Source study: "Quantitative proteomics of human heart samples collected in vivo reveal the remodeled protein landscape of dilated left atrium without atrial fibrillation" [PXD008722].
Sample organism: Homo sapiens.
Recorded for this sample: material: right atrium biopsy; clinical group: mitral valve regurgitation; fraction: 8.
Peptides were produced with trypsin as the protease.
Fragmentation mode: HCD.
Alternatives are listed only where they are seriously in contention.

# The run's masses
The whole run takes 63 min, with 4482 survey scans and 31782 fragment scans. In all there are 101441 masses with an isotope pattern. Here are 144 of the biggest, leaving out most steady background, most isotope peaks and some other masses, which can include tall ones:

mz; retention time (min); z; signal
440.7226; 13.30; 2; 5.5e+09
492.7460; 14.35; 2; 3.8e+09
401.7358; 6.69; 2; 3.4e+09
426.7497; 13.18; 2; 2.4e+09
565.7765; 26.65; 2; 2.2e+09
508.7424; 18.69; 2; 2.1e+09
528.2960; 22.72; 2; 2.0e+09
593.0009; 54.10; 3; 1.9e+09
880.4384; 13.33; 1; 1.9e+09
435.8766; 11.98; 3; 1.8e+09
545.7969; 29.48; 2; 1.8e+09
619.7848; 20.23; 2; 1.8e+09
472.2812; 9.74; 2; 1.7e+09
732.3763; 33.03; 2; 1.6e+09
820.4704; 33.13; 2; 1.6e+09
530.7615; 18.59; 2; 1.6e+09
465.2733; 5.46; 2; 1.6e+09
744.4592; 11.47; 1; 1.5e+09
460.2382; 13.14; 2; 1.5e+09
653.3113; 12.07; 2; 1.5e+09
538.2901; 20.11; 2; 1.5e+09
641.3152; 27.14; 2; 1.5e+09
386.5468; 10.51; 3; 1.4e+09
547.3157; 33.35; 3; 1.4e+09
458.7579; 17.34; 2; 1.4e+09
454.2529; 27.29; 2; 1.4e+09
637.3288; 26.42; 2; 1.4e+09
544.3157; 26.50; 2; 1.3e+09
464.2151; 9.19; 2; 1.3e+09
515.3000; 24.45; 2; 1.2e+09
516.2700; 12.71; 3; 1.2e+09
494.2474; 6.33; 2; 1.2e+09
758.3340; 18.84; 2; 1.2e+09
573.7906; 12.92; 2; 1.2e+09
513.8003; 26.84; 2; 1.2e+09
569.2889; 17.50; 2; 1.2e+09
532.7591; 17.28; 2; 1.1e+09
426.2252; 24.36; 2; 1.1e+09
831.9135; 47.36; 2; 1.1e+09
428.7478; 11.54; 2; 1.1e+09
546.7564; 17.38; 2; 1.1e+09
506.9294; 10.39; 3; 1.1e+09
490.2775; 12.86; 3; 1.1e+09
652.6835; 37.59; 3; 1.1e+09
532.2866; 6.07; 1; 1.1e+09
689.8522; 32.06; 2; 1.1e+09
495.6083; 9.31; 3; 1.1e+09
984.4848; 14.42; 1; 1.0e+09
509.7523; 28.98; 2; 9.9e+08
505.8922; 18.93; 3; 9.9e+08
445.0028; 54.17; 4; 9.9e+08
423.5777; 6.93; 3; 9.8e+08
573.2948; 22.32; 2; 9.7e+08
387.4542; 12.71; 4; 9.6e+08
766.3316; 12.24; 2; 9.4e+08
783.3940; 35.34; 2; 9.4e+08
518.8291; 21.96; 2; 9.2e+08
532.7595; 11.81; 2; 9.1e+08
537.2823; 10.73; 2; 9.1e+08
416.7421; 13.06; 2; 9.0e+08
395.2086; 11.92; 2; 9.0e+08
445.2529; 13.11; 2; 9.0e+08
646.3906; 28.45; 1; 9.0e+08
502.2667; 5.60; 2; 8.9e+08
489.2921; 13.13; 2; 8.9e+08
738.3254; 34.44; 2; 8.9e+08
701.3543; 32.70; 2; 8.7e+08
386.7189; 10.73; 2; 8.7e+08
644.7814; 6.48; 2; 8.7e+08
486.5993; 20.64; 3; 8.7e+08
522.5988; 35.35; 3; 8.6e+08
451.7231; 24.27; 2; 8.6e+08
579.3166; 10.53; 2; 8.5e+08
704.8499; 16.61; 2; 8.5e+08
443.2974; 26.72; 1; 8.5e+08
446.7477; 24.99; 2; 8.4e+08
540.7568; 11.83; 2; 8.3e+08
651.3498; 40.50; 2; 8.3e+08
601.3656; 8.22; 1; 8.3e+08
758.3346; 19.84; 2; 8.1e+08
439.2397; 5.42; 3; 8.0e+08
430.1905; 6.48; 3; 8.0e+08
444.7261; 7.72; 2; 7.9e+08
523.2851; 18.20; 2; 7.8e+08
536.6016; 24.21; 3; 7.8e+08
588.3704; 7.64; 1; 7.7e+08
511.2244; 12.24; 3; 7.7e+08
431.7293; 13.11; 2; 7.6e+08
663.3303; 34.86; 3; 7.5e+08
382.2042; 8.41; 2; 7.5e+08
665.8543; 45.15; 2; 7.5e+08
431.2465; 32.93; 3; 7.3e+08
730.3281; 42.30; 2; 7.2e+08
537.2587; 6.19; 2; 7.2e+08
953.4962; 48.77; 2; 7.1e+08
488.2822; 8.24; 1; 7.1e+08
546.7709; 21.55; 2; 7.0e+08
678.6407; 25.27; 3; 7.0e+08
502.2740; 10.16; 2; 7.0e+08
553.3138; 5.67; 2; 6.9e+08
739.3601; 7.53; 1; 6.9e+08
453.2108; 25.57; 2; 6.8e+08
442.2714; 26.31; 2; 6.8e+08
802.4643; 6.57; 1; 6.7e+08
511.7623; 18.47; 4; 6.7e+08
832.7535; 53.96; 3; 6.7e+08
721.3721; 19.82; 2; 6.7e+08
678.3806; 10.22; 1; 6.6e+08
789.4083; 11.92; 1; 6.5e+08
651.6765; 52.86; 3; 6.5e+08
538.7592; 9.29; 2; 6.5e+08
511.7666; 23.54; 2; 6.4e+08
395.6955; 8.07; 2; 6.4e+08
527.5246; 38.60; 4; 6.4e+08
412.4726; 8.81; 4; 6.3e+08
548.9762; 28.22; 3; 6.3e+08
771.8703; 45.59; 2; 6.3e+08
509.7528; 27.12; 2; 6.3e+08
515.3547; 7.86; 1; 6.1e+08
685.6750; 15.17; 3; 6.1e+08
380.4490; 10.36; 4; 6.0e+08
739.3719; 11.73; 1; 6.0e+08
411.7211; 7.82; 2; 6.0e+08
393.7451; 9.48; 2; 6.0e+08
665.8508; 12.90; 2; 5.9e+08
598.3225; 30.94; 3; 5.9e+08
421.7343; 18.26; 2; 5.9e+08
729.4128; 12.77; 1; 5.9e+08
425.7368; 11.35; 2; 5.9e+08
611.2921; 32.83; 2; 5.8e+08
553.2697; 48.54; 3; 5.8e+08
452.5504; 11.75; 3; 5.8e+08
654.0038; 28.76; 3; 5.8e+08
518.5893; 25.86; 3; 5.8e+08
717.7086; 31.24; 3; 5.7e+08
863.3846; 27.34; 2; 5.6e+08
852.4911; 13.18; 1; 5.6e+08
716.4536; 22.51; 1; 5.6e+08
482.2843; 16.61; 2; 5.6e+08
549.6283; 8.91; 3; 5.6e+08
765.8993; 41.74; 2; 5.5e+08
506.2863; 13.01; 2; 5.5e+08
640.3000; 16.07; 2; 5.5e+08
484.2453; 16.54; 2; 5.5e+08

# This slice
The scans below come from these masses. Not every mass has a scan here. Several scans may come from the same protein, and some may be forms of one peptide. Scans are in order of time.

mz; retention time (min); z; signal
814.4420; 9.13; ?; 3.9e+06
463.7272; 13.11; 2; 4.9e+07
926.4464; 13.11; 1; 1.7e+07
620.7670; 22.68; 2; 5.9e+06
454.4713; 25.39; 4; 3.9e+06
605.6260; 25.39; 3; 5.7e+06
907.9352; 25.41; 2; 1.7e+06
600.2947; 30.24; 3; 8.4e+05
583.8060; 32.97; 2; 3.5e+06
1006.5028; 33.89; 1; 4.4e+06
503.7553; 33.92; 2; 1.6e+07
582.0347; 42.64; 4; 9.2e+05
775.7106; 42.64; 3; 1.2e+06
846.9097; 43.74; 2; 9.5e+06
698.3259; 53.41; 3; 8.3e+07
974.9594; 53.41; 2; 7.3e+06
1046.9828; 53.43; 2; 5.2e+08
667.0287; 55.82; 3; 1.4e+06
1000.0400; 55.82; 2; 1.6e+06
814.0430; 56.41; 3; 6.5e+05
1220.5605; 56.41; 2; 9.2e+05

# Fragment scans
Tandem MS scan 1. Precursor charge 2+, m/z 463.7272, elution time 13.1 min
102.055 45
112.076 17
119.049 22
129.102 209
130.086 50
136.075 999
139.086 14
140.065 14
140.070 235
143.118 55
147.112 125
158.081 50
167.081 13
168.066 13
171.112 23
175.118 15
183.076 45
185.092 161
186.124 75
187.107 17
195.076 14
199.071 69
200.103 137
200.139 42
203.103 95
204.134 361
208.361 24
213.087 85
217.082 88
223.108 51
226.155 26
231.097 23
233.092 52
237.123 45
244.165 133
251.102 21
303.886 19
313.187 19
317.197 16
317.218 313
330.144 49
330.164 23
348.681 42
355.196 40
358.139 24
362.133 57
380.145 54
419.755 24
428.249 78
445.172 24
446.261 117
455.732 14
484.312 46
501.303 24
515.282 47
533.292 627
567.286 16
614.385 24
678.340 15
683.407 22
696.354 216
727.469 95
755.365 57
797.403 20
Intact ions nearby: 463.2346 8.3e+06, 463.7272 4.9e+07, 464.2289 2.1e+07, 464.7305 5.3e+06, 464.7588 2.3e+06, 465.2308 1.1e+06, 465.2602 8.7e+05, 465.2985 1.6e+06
Best match: ETYSQ(+0.98)LGK - 99%
Fragment annotation:
102.055 45 a1
112.076 17 ?
119.049 22 ?
129.102 209 y1-H2O
130.086 50 y1-NH3
136.075 999 immonium Y
139.086 14 ?
140.065 14 ?
140.070 235 ?
143.118 55 internal-LG-CO
147.112 125 y1
158.081 50 ?
167.081 13 ?
168.066 13 ?
171.112 23 internal-LG
175.118 15 ?
183.076 45 ?
185.092 161 ?
186.124 75 y2-H2O
187.107 17 y2-NH3
195.076 14 ?
199.071 69 internal-SQ(+0.98)-H2O
200.103 137 ?
200.139 42 ?
203.103 95 a2
204.134 361 y2
208.361 24 ?
213.087 85 b2-H2O
217.082 88 internal-SQ(+0.98)
223.108 51 internal-YS-CO
226.155 26 ?
231.097 23 b2
233.092 52 internal-YS-H2O
237.123 45 ?
244.165 133 ?
251.102 21 internal-YS
303.886 19 ?
313.187 19 ?
317.197 16 ?
317.218 313 y3
330.144 49 ?
330.164 23 internal-SQ(+0.98)L
348.681 42 y6(2+)
355.196 40 ?
358.139 24 ?
362.133 57 internal-YSQ(+0.98)-H2O
380.145 54 internal-YSQ(+0.98)
419.755 24 ?
428.249 78 y4-H2O
445.172 24 ?
446.261 117 y4
455.732 14 ?
484.312 46 ?
501.303 24 ?
515.282 47 y5-H2O
533.292 627 y5
567.286 16 ?
614.385 24 ?
678.340 15 y6-H2O
683.407 22 ?
696.354 216 y6
727.469 95 ?
755.365 57 ?
797.403 20 y7

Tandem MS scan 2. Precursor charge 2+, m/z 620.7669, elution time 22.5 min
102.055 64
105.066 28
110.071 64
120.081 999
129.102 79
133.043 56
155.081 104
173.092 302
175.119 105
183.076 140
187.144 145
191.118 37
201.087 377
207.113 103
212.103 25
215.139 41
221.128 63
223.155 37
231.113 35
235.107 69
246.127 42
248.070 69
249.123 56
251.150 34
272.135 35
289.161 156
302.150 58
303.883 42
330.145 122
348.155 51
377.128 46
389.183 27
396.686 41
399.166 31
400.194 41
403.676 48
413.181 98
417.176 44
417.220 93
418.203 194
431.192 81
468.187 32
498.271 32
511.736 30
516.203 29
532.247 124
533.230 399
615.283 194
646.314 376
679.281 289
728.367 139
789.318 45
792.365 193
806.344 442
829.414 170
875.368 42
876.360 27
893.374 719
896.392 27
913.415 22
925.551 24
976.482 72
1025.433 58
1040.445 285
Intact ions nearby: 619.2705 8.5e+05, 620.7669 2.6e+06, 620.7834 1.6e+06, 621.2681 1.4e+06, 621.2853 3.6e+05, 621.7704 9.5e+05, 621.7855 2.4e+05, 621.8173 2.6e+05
Best match: EAFSC(+57.02)IDQ(+0.98)NR - 95%
Fragment annotation:
102.055 64 a1
105.066 28 ?
110.071 64 ?
120.081 999 immonium F
129.102 79 ?
133.043 56 immonium C(cam)
155.081 104 ?
173.092 302 a2
175.119 105 y1
183.076 140 b2-H2O
187.144 145 ?
191.118 37 ?
201.087 377 b2
207.113 103 internal-FS-CO
212.103 25 ?
215.139 41 ?
221.128 63 ?
223.155 37 ?
231.113 35 ?
235.107 69 internal-FS
246.127 42 ?
248.070 69 internal-SC(+57.02)
249.123 56 ?
251.150 34 ?
272.135 35 y2-NH3
289.161 156 y2
302.150 58 ?
303.883 42 ?
330.145 122 b3-H2O
348.155 51 b3
377.128 46 ?
389.183 27 ?
396.686 41 ?
399.166 31 ?
400.194 41 y3-H2O
403.676 48 y6(2+)
413.181 98 ?
417.176 44 b4-H2O
417.220 93 ?
418.203 194 y3
431.192 81 ?
468.187 32 ?
498.271 32 ?
511.736 30 ?
516.203 29 y4-NH3
532.247 124 ?
533.230 399 y4
615.283 194 ?
646.314 376 y5
679.281 289 ?
728.367 139 ?
789.318 45 y6-NH3
792.365 193 ?
806.344 442 y6
829.414 170 ?
875.368 42 y7-H2O
876.360 27 ?
893.374 719 y7
896.392 27 ?
913.415 22 ?
925.551 24 ?
976.482 72 ?
1025.433 58 ?
1040.445 285 y8

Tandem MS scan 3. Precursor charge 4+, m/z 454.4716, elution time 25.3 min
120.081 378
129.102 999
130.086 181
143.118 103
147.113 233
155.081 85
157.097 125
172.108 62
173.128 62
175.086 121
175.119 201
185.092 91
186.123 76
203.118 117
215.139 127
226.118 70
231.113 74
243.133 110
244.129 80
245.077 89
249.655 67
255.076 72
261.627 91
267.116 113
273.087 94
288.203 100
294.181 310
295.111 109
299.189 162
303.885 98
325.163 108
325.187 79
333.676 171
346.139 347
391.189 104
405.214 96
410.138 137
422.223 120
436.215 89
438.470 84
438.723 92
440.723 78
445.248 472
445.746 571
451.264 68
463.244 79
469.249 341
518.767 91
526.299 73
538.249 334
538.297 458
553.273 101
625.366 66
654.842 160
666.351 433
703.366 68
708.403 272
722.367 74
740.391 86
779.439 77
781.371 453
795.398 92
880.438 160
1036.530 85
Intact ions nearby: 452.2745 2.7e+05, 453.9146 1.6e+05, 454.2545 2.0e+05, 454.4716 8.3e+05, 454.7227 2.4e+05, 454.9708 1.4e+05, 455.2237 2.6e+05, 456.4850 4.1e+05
Best match: M(+15.99)FDPSGKGVVN(+0.98)KDEFK - 99%
Fragment annotation:
120.081 378 immonium F
129.102 999 y1-H2O
130.086 181 y1-NH3
143.118 103 ?
147.113 233 y1
155.081 85 ?
157.097 125 ?
172.108 62 ?
173.128 62 ?
175.086 121 ?
175.119 201 ?
185.092 91 ?
186.123 76 ?
203.118 117 ?
215.139 127 ?
226.118 70 ?
231.113 74 b2-CH4SO
243.133 110 ?
244.129 80 ?
245.077 89 ?
249.655 67 ?
255.076 72 ?
261.627 91 ?
267.116 113 a2
273.087 94 ?
288.203 100 ?
294.181 310 y2
295.111 109 b2
299.189 162 ?
303.885 98 ?
325.163 108 y5-NH3(2+)
325.187 79 ?
333.676 171 y5(2+)
346.139 347 b3-CH4SO
391.189 104 y6(2+)
405.214 96 y3-H2O
410.138 137 b3
422.223 120 ?
436.215 89 ?
438.470 84 prec-CH4SO(4+)
438.723 92 prec-CH4SO(4+) 13C
440.723 78 y7(2+)
445.248 472 ?
445.746 571 ?
451.264 68 ?
463.244 79 ?
469.249 341 y13(3+)
518.767 91 y9(2+)
526.299 73 internal-PSGKGV
538.249 334 y4
538.297 458 ?
553.273 101 ?
625.366 66 ?
654.842 160 y12(2+)
666.351 433 y5
703.366 68 y13(2+)
708.403 272 ?
722.367 74 ?
740.391 86 ?
779.439 77 ?
781.371 453 y6
795.398 92 ?
880.438 160 y7
1036.530 85 y9

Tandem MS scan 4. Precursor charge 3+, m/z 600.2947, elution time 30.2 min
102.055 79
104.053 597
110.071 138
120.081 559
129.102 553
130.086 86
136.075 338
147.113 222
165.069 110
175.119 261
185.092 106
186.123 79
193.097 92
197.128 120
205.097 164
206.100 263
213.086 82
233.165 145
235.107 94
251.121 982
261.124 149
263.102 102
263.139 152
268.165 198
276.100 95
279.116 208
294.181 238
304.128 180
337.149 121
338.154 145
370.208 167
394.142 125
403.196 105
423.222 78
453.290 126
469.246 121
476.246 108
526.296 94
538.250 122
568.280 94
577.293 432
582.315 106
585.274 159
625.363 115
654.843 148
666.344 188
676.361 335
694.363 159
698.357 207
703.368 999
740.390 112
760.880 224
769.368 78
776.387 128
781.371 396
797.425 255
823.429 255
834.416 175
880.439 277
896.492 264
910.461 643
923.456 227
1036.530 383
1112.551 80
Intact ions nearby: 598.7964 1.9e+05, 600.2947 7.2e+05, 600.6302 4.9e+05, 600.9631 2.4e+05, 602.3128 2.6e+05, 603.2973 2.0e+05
Against scan 3, the neutral mass is about 16.00 Da lighter. Recurring here: that scan's y4, y5, y6, y7, y9, y12(2+), y13(2+) and y13(3+). Moved by the same mass: scan 3's b2 to 279.116, b3 to 394.142.
Best match: MFDPSGKGVVN(+0.98)KDEFK - 99%
Fragment annotation:
102.055 79 immonium E
104.053 597 immonium M
110.071 138 ?
120.081 559 immonium F
129.102 553 y1-H2O
130.086 86 y1-NH3
136.075 338 ?
147.113 222 y1
165.069 110 ?
175.119 261 ?
185.092 106 internal-PS
186.123 79 internal-GK
193.097 92 ?
197.128 120 ?
205.097 164 ?
206.100 263 ?
213.086 82 internal-DP
233.165 145 ?
235.107 94 internal-FD-CO
251.121 982 a2
261.124 149 ?
263.102 102 internal-FD
263.139 152 ?
268.165 198 ?
276.100 95 ?
279.116 208 b2
294.181 238 y2
304.128 180 ?
337.149 121 ?
338.154 145 ?
370.208 167 internal-PSGK
394.142 125 b3
403.196 105 ?
423.222 78 y3
453.290 126 ?
469.246 121 y13(3+)
476.246 108 ?
526.296 94 internal-PSGKGV
538.250 122 y4
568.280 94 ?
577.293 432 ?
582.315 106 ?
585.274 159 ?
625.363 115 ?
654.843 148 y12(2+)
666.344 188 y5
676.361 335 ?
694.363 159 y13-H2O(2+)
698.357 207 ?
703.368 999 y13(2+)
740.390 112 ?
760.880 224 y14(2+)
769.368 78 ?
776.387 128 ?
781.371 396 y6
797.425 255 ?
823.429 255 ?
834.416 175 y15(2+)
880.439 277 y7
896.492 264 ?
910.461 643 ?
923.456 227 ?
1036.530 383 y9
1112.551 80 ?

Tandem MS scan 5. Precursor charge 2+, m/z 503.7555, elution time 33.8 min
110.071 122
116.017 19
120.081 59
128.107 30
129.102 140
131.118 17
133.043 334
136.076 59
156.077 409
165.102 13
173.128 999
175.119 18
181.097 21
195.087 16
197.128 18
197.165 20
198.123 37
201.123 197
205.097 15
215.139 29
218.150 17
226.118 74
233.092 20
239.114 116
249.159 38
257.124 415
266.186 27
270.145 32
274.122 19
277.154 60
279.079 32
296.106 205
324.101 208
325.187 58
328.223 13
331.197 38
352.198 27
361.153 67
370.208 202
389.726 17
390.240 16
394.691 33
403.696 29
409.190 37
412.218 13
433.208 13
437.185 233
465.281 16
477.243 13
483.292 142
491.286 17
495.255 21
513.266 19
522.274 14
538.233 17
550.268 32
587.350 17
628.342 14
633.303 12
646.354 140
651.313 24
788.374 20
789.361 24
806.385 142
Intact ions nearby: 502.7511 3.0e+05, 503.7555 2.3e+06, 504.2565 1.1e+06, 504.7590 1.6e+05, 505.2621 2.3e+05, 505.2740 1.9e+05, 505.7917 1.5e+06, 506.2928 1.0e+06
Best match: SLC(+57.02)YIITH - 99%
Fragment annotation:
110.071 122 immonium H
116.017 19 ?
120.081 59 ?
128.107 30 ?
129.102 140 ?
131.118 17 ?
133.043 334 immonium C(cam)
136.076 59 immonium Y
156.077 409 y1
165.102 13 ?
173.128 999 a2
175.119 18 ?
181.097 21 ?
195.087 16 ?
197.128 18 internal-IT-H2O
197.165 20 ?
198.123 37 ?
201.123 197 b2
205.097 15 ?
215.139 29 internal-IT
218.150 17 ?
226.118 74 ?
233.092 20 ?
239.114 116 y2-H2O
249.159 38 internal-YI-CO
257.124 415 y2
266.186 27 ?
270.145 32 ?
274.122 19 internal-LC(+57.02)
277.154 60 internal-YI
279.079 32 ?
296.106 205 internal-C(+57.02)Y-CO
324.101 208 internal-C(+57.02)Y
325.187 58 ?
328.223 13 internal-IIT
331.197 38 ?
352.198 27 y3-H2O
361.153 67 b3
370.208 202 y3
389.726 17 ?
390.240 16 internal-YII
394.691 33 y6-H2O(2+)
403.696 29 y6(2+)
409.190 37 ?
412.218 13 ?
433.208 13 ?
437.185 233 internal-LC(+57.02)Y
465.281 16 y4-H2O
477.243 13 ?
483.292 142 y4
491.286 17 internal-YIIT
495.255 21 ?
513.266 19 ?
522.274 14 ?
538.233 17 ?
550.268 32 internal-LC(+57.02)YI
587.350 17 ?
628.342 14 y5-H2O
633.303 12 ?
646.354 140 y5
651.313 24 ?
788.374 20 y6-H2O
789.361 24 ?
806.385 142 y6

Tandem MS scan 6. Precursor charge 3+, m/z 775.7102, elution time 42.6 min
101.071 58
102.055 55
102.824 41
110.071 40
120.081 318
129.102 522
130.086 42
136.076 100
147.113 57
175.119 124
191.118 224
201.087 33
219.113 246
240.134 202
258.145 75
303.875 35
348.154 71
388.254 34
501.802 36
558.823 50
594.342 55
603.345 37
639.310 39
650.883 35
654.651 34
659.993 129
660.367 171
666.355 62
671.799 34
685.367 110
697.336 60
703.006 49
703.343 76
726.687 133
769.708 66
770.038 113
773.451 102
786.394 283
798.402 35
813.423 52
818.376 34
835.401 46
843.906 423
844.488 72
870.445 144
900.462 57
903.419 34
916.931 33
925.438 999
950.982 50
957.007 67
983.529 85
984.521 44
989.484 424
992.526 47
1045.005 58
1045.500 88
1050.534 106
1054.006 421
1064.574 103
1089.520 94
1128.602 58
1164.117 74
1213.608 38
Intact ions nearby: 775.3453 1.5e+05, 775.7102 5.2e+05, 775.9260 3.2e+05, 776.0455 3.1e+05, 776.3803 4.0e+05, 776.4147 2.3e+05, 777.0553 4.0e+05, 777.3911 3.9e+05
Best match: FAEKYDSDRTELGFTNYIR - 99%
Fragment annotation:
101.071 58 ?
102.055 55 immonium E
102.824 41 ?
110.071 40 ?
120.081 318 immonium F
129.102 522 ?
130.086 42 ?
136.076 100 immonium Y
147.113 57 ?
175.119 124 y1
191.118 224 a2
201.087 33 internal-AE
219.113 246 b2
240.134 202 internal-EK-H2O
258.145 75 internal-EK
303.875 35 ?
348.154 71 b3
388.254 34 ?
501.802 36 ?
558.823 50 ?
594.342 55 ?
603.345 37 ?
639.310 39 b5
650.883 35 ?
654.651 34 ?
659.993 129 y16(3+)
660.367 171 ?
666.355 62 y5
671.799 34 b11(2+)
685.367 110 y11(2+)
697.336 60 ?
703.006 49 y17(3+)
703.343 76 y17(3+) 13C
726.687 133 y18(3+)
769.708 66 prec-H2O(3+)
770.038 113 prec-NH3(3+)
773.451 102 ?
786.394 283 y13(2+)
798.402 35 ?
813.423 52 y6
818.376 34 ?
835.401 46 ?
843.906 423 y14(2+)
844.488 72 ?
870.445 144 y7
900.462 57 ?
903.419 34 ?
916.931 33 y15-NH3(2+)
925.438 999 y15(2+)
950.982 50 ?
957.007 67 ?
983.529 85 y8
984.521 44 ?
989.484 424 y16(2+)
992.526 47 ?
1045.005 58 y17-H2O(2+)
1045.500 88 y17-NH3(2+)
1050.534 106 ?
1054.006 421 y17(2+)
1064.574 103 ?
1089.520 94 y18(2+)
1128.602 58 ?
1164.117 74 ?
1213.608 38 y10

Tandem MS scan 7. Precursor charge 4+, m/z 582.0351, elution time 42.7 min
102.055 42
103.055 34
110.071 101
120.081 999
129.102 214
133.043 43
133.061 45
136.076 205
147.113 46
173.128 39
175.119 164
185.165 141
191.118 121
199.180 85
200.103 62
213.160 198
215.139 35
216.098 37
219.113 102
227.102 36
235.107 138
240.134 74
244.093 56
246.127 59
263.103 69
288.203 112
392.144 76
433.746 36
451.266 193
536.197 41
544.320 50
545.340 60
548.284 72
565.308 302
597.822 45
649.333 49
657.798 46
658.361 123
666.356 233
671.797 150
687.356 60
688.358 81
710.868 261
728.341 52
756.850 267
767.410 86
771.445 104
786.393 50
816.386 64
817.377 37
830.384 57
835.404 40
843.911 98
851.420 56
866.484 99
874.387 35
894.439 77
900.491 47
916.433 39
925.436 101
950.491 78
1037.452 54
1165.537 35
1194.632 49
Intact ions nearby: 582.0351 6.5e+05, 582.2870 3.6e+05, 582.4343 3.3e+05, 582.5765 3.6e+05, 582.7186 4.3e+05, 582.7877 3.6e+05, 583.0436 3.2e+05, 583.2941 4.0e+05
The same neutral mass as scan 6, at another charge and at about the same time. Shared peaks include scan 6's b2, b11(2+), y1, y5, y13(2+), y14(2+) and y15(2+).
Best match: FAEKYDSDRTELGFTNYIR - 99%
Fragment annotation:
102.055 42 immonium E
103.055 34 ?
110.071 101 ?
120.081 999 immonium F
129.102 214 ?
133.043 43 ?
133.061 45 ?
136.076 205 immonium Y
147.113 46 ?
173.128 39 ?
175.119 164 y1
185.165 141 ?
191.118 121 a2
199.180 85 ?
200.103 62 ?
213.160 198 ?
215.139 35 ?
216.098 37 internal-TN
219.113 102 b2
227.102 36 ?
235.107 138 ?
240.134 74 ?
244.093 56 ?
246.127 59 ?
263.103 69 ?
288.203 112 y2
392.144 76 ?
433.746 36 ?
451.266 193 y3
536.197 41 ?
544.320 50 ?
545.340 60 ?
548.284 72 y4-NH3
565.308 302 y4
597.822 45 ?
649.333 49 y5-NH3
657.798 46 ?
658.361 123 ?
666.356 233 y5
671.797 150 b11(2+)
687.356 60 ?
688.358 81 ?
710.868 261 ?
728.341 52 b12(2+)
756.850 267 b13(2+)
767.410 86 ?
771.445 104 ?
786.393 50 y13(2+)
816.386 64 ?
817.377 37 ?
830.384 57 b14(2+)
835.404 40 ?
843.911 98 y14(2+)
851.420 56 ?
866.484 99 ?
874.387 35 ?
894.439 77 ?
900.491 47 ?
916.433 39 y15-H2O(2+)
925.436 101 y15(2+)
950.491 78 ?
1037.452 54 ?
1165.537 35 ?
1194.632 49 ?
Probably mixed in: DFELNALNAR, charge 2, m/z 581.80; its peaks: b2 263.103, b3 392.144, y5 544.320, y6 658.361, y7 771.445, y8 900.491

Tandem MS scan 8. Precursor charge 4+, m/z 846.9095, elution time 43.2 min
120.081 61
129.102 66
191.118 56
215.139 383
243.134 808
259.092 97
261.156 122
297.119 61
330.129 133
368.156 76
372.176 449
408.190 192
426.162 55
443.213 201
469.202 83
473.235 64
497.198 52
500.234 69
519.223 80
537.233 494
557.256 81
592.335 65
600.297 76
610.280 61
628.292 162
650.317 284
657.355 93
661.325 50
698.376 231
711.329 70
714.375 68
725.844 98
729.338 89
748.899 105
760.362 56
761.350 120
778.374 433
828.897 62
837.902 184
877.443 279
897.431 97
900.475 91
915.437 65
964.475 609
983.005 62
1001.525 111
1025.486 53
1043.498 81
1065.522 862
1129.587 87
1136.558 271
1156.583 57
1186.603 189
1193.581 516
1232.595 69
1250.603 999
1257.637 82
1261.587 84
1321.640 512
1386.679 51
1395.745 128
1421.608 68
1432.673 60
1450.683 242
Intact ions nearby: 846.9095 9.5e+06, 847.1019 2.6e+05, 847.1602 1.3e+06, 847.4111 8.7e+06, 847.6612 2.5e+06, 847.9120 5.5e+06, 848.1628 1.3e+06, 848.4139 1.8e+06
Best match: unidentified
Seems to contain ions of: LEEAGGATSVQIEM(+15.99)NK, charge 2, m/z 846.91; its peaks: b2 243.134, y2 261.156, b3 372.176, y3 408.190, b4 443.213, b5 500.234, y4 537.233, b6 557.256, b7 628.292, y5 650.317, b8 729.338, y6 778.374, y7 877.443, b10 915.437, y8 964.475, b11 1043.498, y9 1065.522, y10 1136.558, b12 1156.583, y11 1193.581, y12 1250.603, y13 1321.640, y14 1450.683

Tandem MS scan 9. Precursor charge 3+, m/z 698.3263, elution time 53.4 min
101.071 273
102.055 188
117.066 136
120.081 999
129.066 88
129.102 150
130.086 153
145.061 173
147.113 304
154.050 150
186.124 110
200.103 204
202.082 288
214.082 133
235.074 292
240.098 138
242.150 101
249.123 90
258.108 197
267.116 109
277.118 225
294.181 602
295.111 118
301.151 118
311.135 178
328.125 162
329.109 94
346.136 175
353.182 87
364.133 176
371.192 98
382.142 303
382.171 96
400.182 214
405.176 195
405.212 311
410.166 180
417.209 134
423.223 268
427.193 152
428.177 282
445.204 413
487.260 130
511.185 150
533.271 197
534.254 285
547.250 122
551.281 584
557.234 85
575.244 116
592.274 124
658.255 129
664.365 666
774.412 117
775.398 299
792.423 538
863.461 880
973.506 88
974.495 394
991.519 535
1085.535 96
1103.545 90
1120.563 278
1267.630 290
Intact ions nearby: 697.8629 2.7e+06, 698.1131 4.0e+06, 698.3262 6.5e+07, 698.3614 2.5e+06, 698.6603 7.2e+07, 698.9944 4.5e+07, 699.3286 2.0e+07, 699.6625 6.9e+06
Best match: GSSNVFSM(+15.99)FEQAQIQEFK - 99%
Fragment annotation:
101.071 273 immonium Q
102.055 188 immonium E
117.066 136 a2
120.081 999 immonium F
129.066 88 ?
129.102 150 y1-H2O
130.086 153 y1-NH3
145.061 173 b2
147.113 304 y1
154.050 150 ?
186.124 110 ?
200.103 204 internal-QA
202.082 288 internal-SN
214.082 133 b3-H2O
235.074 292 internal-SM(+15.99)
240.098 138 internal-EQ-H2O
242.150 101 internal-QI
249.123 90 internal-FE-CO
258.108 197 internal-EQ
267.116 109 internal-M(+15.99)F-CO
277.118 225 internal-FE
294.181 602 y2
295.111 118 internal-M(+15.99)F
301.151 118 internal-SNV
311.135 178 ?
328.125 162 b4-H2O
329.109 94 b4-NH3
346.136 175 b4
353.182 87 internal-IQE-H2O
364.133 176 internal-FSM(+15.99)-H2O
371.192 98 internal-IQE
382.142 303 internal-FSM(+15.99)
382.171 96 ?
400.182 214 ?
405.176 195 internal-FEQ
405.212 311 y3-H2O
410.166 180 ?
417.209 134 a5
423.223 268 y3
427.193 152 b5-H2O
428.177 282 b5-NH3
445.204 413 b5
487.260 130 y8-H2O(2+)
511.185 150 internal-SM(+15.99)FE
533.271 197 y4-H2O
534.254 285 y4-NH3
547.250 122 ?
551.281 584 y4
557.234 85 ?
575.244 116 b6-NH3
592.274 124 b6
658.255 129 ?
664.365 666 y5
774.412 117 y6-H2O
775.398 299 y6-NH3
792.423 538 y6
863.461 880 y7
973.506 88 y8-H2O
974.495 394 y8-NH3
991.519 535 y8
1085.535 96 ?
1103.545 90 y9-NH3
1120.563 278 y9
1267.630 290 y10

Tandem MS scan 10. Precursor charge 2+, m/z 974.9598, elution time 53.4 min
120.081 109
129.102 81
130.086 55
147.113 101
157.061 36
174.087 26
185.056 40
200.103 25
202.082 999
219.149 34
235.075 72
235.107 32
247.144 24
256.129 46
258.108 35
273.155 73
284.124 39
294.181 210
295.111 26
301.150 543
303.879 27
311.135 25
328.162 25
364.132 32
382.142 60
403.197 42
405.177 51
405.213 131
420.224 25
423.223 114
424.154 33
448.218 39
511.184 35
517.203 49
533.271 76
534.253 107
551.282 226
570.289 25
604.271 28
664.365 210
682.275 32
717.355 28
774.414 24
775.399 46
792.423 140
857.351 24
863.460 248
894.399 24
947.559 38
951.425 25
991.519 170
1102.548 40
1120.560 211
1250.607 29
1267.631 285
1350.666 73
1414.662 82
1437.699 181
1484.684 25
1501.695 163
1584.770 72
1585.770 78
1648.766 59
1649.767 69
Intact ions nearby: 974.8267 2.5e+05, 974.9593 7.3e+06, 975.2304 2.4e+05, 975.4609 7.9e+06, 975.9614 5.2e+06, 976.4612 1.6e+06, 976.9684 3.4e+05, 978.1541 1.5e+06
Against scan 9, the neutral mass is about 144.05 Da lighter. The two peak together, so the shorter may have broken off the longer in the ion source. Shared peaks include that scan's y3, y4, y5, y6, y7, y8, y9 and y10. Moved by the same mass: scan 9's b4 to 202.082 (b2 here), b5 to 301.150 (b3 here), b6 to 448.218 (b4 here).
Best match: SNVFSM(+15.99)FEQAQIQEFK - 99%
Fragment annotation:
120.081 109 immonium F
129.102 81 y1-H2O
130.086 55 y1-NH3
147.113 101 y1
157.061 36 ?
174.087 26 a2
185.056 40 b2-NH3
200.103 25 internal-QA
202.082 999 b2
219.149 34 internal-VF-CO
235.075 72 internal-SM(+15.99)
235.107 32 internal-FS
247.144 24 internal-VF
256.129 46 ?
258.108 35 internal-EQ
273.155 73 a3
284.124 39 b3-NH3
294.181 210 y2
295.111 26 internal-M(+15.99)F
301.150 543 b3
303.879 27 ?
311.135 25 ?
328.162 25 internal-QAQ
364.132 32 internal-FSM(+15.99)-H2O
382.142 60 internal-FSM(+15.99)
403.197 42 ?
405.177 51 internal-FEQ
405.213 131 y3-H2O
420.224 25 a4
423.223 114 y3
424.154 33 internal-M(+15.99)FE
448.218 39 b4
511.184 35 internal-SM(+15.99)FE
517.203 49 ?
533.271 76 y4-H2O
534.253 107 y4-NH3
551.282 226 y4
570.289 25 ?
604.271 28 ?
664.365 210 y5
682.275 32 ?
717.355 28 ?
774.414 24 y6-H2O
775.399 46 y6-NH3
792.423 140 y6
857.351 24 ?
863.460 248 y7
894.399 24 b8-CH4SO
947.559 38 ?
951.425 25 ?
991.519 170 y8
1102.548 40 y9-H2O
1120.560 211 y9
1250.607 29 y10-NH3
1267.631 285 y10
1350.666 73 y11-CH4SO
1414.662 82 y11
1437.699 181 y12-CH4SO
1484.684 25 ?
1501.695 163 y12
1584.770 72 y13-CH4SO
1585.770 78 y13-CH4SO 13C
1648.766 59 y13
1649.767 69 y13 13C

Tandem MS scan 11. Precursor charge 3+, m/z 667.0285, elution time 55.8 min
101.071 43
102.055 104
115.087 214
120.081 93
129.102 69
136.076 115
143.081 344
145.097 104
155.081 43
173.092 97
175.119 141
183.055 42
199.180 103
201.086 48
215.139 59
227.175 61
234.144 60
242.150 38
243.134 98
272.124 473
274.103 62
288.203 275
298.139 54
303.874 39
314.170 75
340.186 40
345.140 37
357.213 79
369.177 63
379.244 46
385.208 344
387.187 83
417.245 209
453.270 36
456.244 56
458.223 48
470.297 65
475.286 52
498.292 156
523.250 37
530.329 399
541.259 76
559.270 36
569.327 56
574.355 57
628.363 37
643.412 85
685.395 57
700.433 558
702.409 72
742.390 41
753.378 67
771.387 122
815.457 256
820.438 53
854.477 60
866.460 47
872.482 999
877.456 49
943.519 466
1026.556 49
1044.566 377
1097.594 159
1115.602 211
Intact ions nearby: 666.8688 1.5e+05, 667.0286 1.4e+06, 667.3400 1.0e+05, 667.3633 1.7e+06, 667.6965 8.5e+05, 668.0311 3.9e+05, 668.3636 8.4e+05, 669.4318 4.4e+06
Best match: AAELIAN(+0.98)SLATAGDGLIELR - 95%
Fragment annotation:
101.071 43 ?
102.055 104 immonium E
115.087 214 a2
120.081 93 ?
129.102 69 ?
136.076 115 ?
143.081 344 b2
145.097 104 internal-AT-CO
155.081 43 internal-AT-H2O
173.092 97 internal-AT
175.119 141 y1
183.055 42 ?
199.180 103 internal-LI-CO
201.086 48 internal-AE
215.139 59 internal-EL-CO
227.175 61 internal-LI
234.144 60 ?
242.150 38 ?
243.134 98 internal-EL
272.124 473 b3
274.103 62 internal-AN(+0.98)S
288.203 275 y2
298.139 54 ?
303.874 39 ?
314.170 75 internal-AEL
340.186 40 ?
345.140 37 internal-TAGD
357.213 79 a4
369.177 63 ?
379.244 46 ?
385.208 344 b4
387.187 83 internal-IAN(+0.98)S
417.245 209 y3
453.270 36 ?
456.244 56 ?
458.223 48 ?
470.297 65 a5
475.286 52 ?
498.292 156 b5
523.250 37 ?
530.329 399 y4
541.259 76 ?
559.270 36 ?
569.327 56 b6
574.355 57 ?
628.363 37 ?
643.412 85 y5
685.395 57 ?
700.433 558 y6
702.409 72 ?
742.390 41 y15-H2O(2+)
753.378 67 b8-H2O
771.387 122 b8
815.457 256 y7
820.438 53 ?
854.477 60 y8-H2O
866.460 47 b9-H2O
872.482 999 y8
877.456 49 ?
943.519 466 y9
1026.556 49 y10-H2O
1044.566 377 y10
1097.594 159 y11-H2O
1115.602 211 y11

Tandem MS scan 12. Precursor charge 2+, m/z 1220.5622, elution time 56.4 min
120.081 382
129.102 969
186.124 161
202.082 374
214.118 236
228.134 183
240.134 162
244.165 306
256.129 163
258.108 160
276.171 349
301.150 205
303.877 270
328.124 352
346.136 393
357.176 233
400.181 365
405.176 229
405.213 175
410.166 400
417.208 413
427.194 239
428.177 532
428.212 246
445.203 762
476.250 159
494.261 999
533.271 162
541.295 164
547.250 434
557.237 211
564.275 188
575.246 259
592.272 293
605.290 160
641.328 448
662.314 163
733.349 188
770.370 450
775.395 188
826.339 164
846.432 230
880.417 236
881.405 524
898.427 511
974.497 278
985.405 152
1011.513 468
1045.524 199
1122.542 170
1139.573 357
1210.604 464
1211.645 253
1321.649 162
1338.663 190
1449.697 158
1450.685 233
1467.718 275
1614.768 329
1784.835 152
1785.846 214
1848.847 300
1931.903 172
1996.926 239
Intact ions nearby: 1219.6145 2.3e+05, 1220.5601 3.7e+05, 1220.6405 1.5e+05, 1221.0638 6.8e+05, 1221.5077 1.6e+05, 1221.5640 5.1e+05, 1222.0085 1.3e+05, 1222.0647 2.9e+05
Relative to scan 9, the neutral mass is about 347.15 Da heavier. The peaks in common include that scan's b4, b5 and b6. Moved by the same mass: that scan's y1 to 494.261 (y4 here), y2 to 641.328 (y5 here), y3 to 770.370 (y6 here), y4 to 898.427 (y7 here), y5 to 1011.513 (y8 here).
Best match: GSSNVFSM(+15.99)FEQAQIQEFKEAF - 99%
Fragment annotation:
120.081 382 immonium F
129.102 969 ?
186.124 161 internal-NV-CO
202.082 374 internal-SN
214.118 236 internal-NV
228.134 183 ?
240.134 162 ?
244.165 306 ?
256.129 163 ?
258.108 160 internal-EQ
276.171 349 internal-FK
301.150 205 internal-SNV
303.877 270 ?
328.124 352 b4-H2O
346.136 393 b4
357.176 233 ?
400.181 365 ?
405.176 229 internal-FEQ
405.213 175 internal-EFK
410.166 400 ?
417.208 413 a5
427.194 239 b5-H2O
428.177 532 b5-NH3
428.212 246 ?
445.203 762 b5
476.250 159 y4-H2O
494.261 999 y4
533.271 162 internal-QEFK
541.295 164 ?
547.250 434 ?
557.237 211 ?
564.275 188 a6
575.246 259 b6-NH3
592.272 293 b6
605.290 160 ?
641.328 448 y5
662.314 163 ?
733.349 188 ?
770.370 450 y6
775.395 188 ?
826.339 164 b8
846.432 230 ?
880.417 236 y7-H2O
881.405 524 y14(2+)
898.427 511 y7
974.497 278 ?
985.405 152 ?
1011.513 468 y8
1045.524 199 ?
1122.542 170 y9-NH3
1139.573 357 y9
1210.604 464 y10
1211.645 253 ?
1321.649 162 y11-NH3
1338.663 190 y11
1449.697 158 y12-H2O
1450.685 233 y12-NH3
1467.718 275 y12
1614.768 329 y13
1784.835 152 y15-CH4SO
1785.846 214 y15-CH4SO 13C
1848.847 300 y15
1931.903 172 y16-CH4SO
1996.926 239 ?

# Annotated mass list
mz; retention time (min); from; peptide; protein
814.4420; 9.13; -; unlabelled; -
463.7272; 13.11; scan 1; ETYSQ(+0.98)LGK; MYL7
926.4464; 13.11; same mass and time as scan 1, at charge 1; ETYSQ(+0.98)LGK; MYL7
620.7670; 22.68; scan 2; EAFSC(+57.02)IDQ(+0.98)NR; MYL7
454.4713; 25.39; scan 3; M(+15.99)FDPSGKGVVN(+0.98)KDEFK; MYL7
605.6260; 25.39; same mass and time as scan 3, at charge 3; M(+15.99)FDPSGKGVVN(+0.98)KDEFK; MYL7
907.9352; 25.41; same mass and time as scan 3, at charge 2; M(+15.99)FDPSGKGVVN(+0.98)KDEFK; MYL7
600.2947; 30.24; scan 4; MFDPSGKGVVN(+0.98)KDEFK; MYL7
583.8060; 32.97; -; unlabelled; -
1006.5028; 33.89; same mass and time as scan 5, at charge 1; SLC(+57.02)YIITH; MYL7
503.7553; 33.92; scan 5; SLC(+57.02)YIITH; MYL7
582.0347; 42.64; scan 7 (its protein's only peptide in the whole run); FAEKYDSDRTELGFTNYIR; PDIA5 (rests on one peptide)
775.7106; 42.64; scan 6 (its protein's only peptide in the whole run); FAEKYDSDRTELGFTNYIR; PDIA5 (rests on one peptide)
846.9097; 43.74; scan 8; unlabelled; -
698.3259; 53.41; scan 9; GSSNVFSM(+15.99)FEQAQIQEFK; MYL7
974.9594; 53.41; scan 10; SNVFSM(+15.99)FEQAQIQEFK; MYL7
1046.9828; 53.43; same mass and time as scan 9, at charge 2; GSSNVFSM(+15.99)FEQAQIQEFK; MYL7
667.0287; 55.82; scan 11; AAELIAN(+0.98)SLATAGDGLIELR; PHB1
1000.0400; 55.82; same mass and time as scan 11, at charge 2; AAELIAN(+0.98)SLATAGDGLIELR; PHB1
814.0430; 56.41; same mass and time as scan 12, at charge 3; GSSNVFSM(+15.99)FEQAQIQEFKEAF; MYL7
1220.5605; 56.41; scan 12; GSSNVFSM(+15.99)FEQAQIQEFKEAF; MYL7

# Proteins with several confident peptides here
- Scans 1, 2, 3, 4, 5, 9, 10 and 12: 7 peptides of Myosin regulatory light chain 2, atrial isoform (MYL7, Q01449). These scans cover residues 21-48, 59-66, 113-128 and 162-169 of its 175 residues.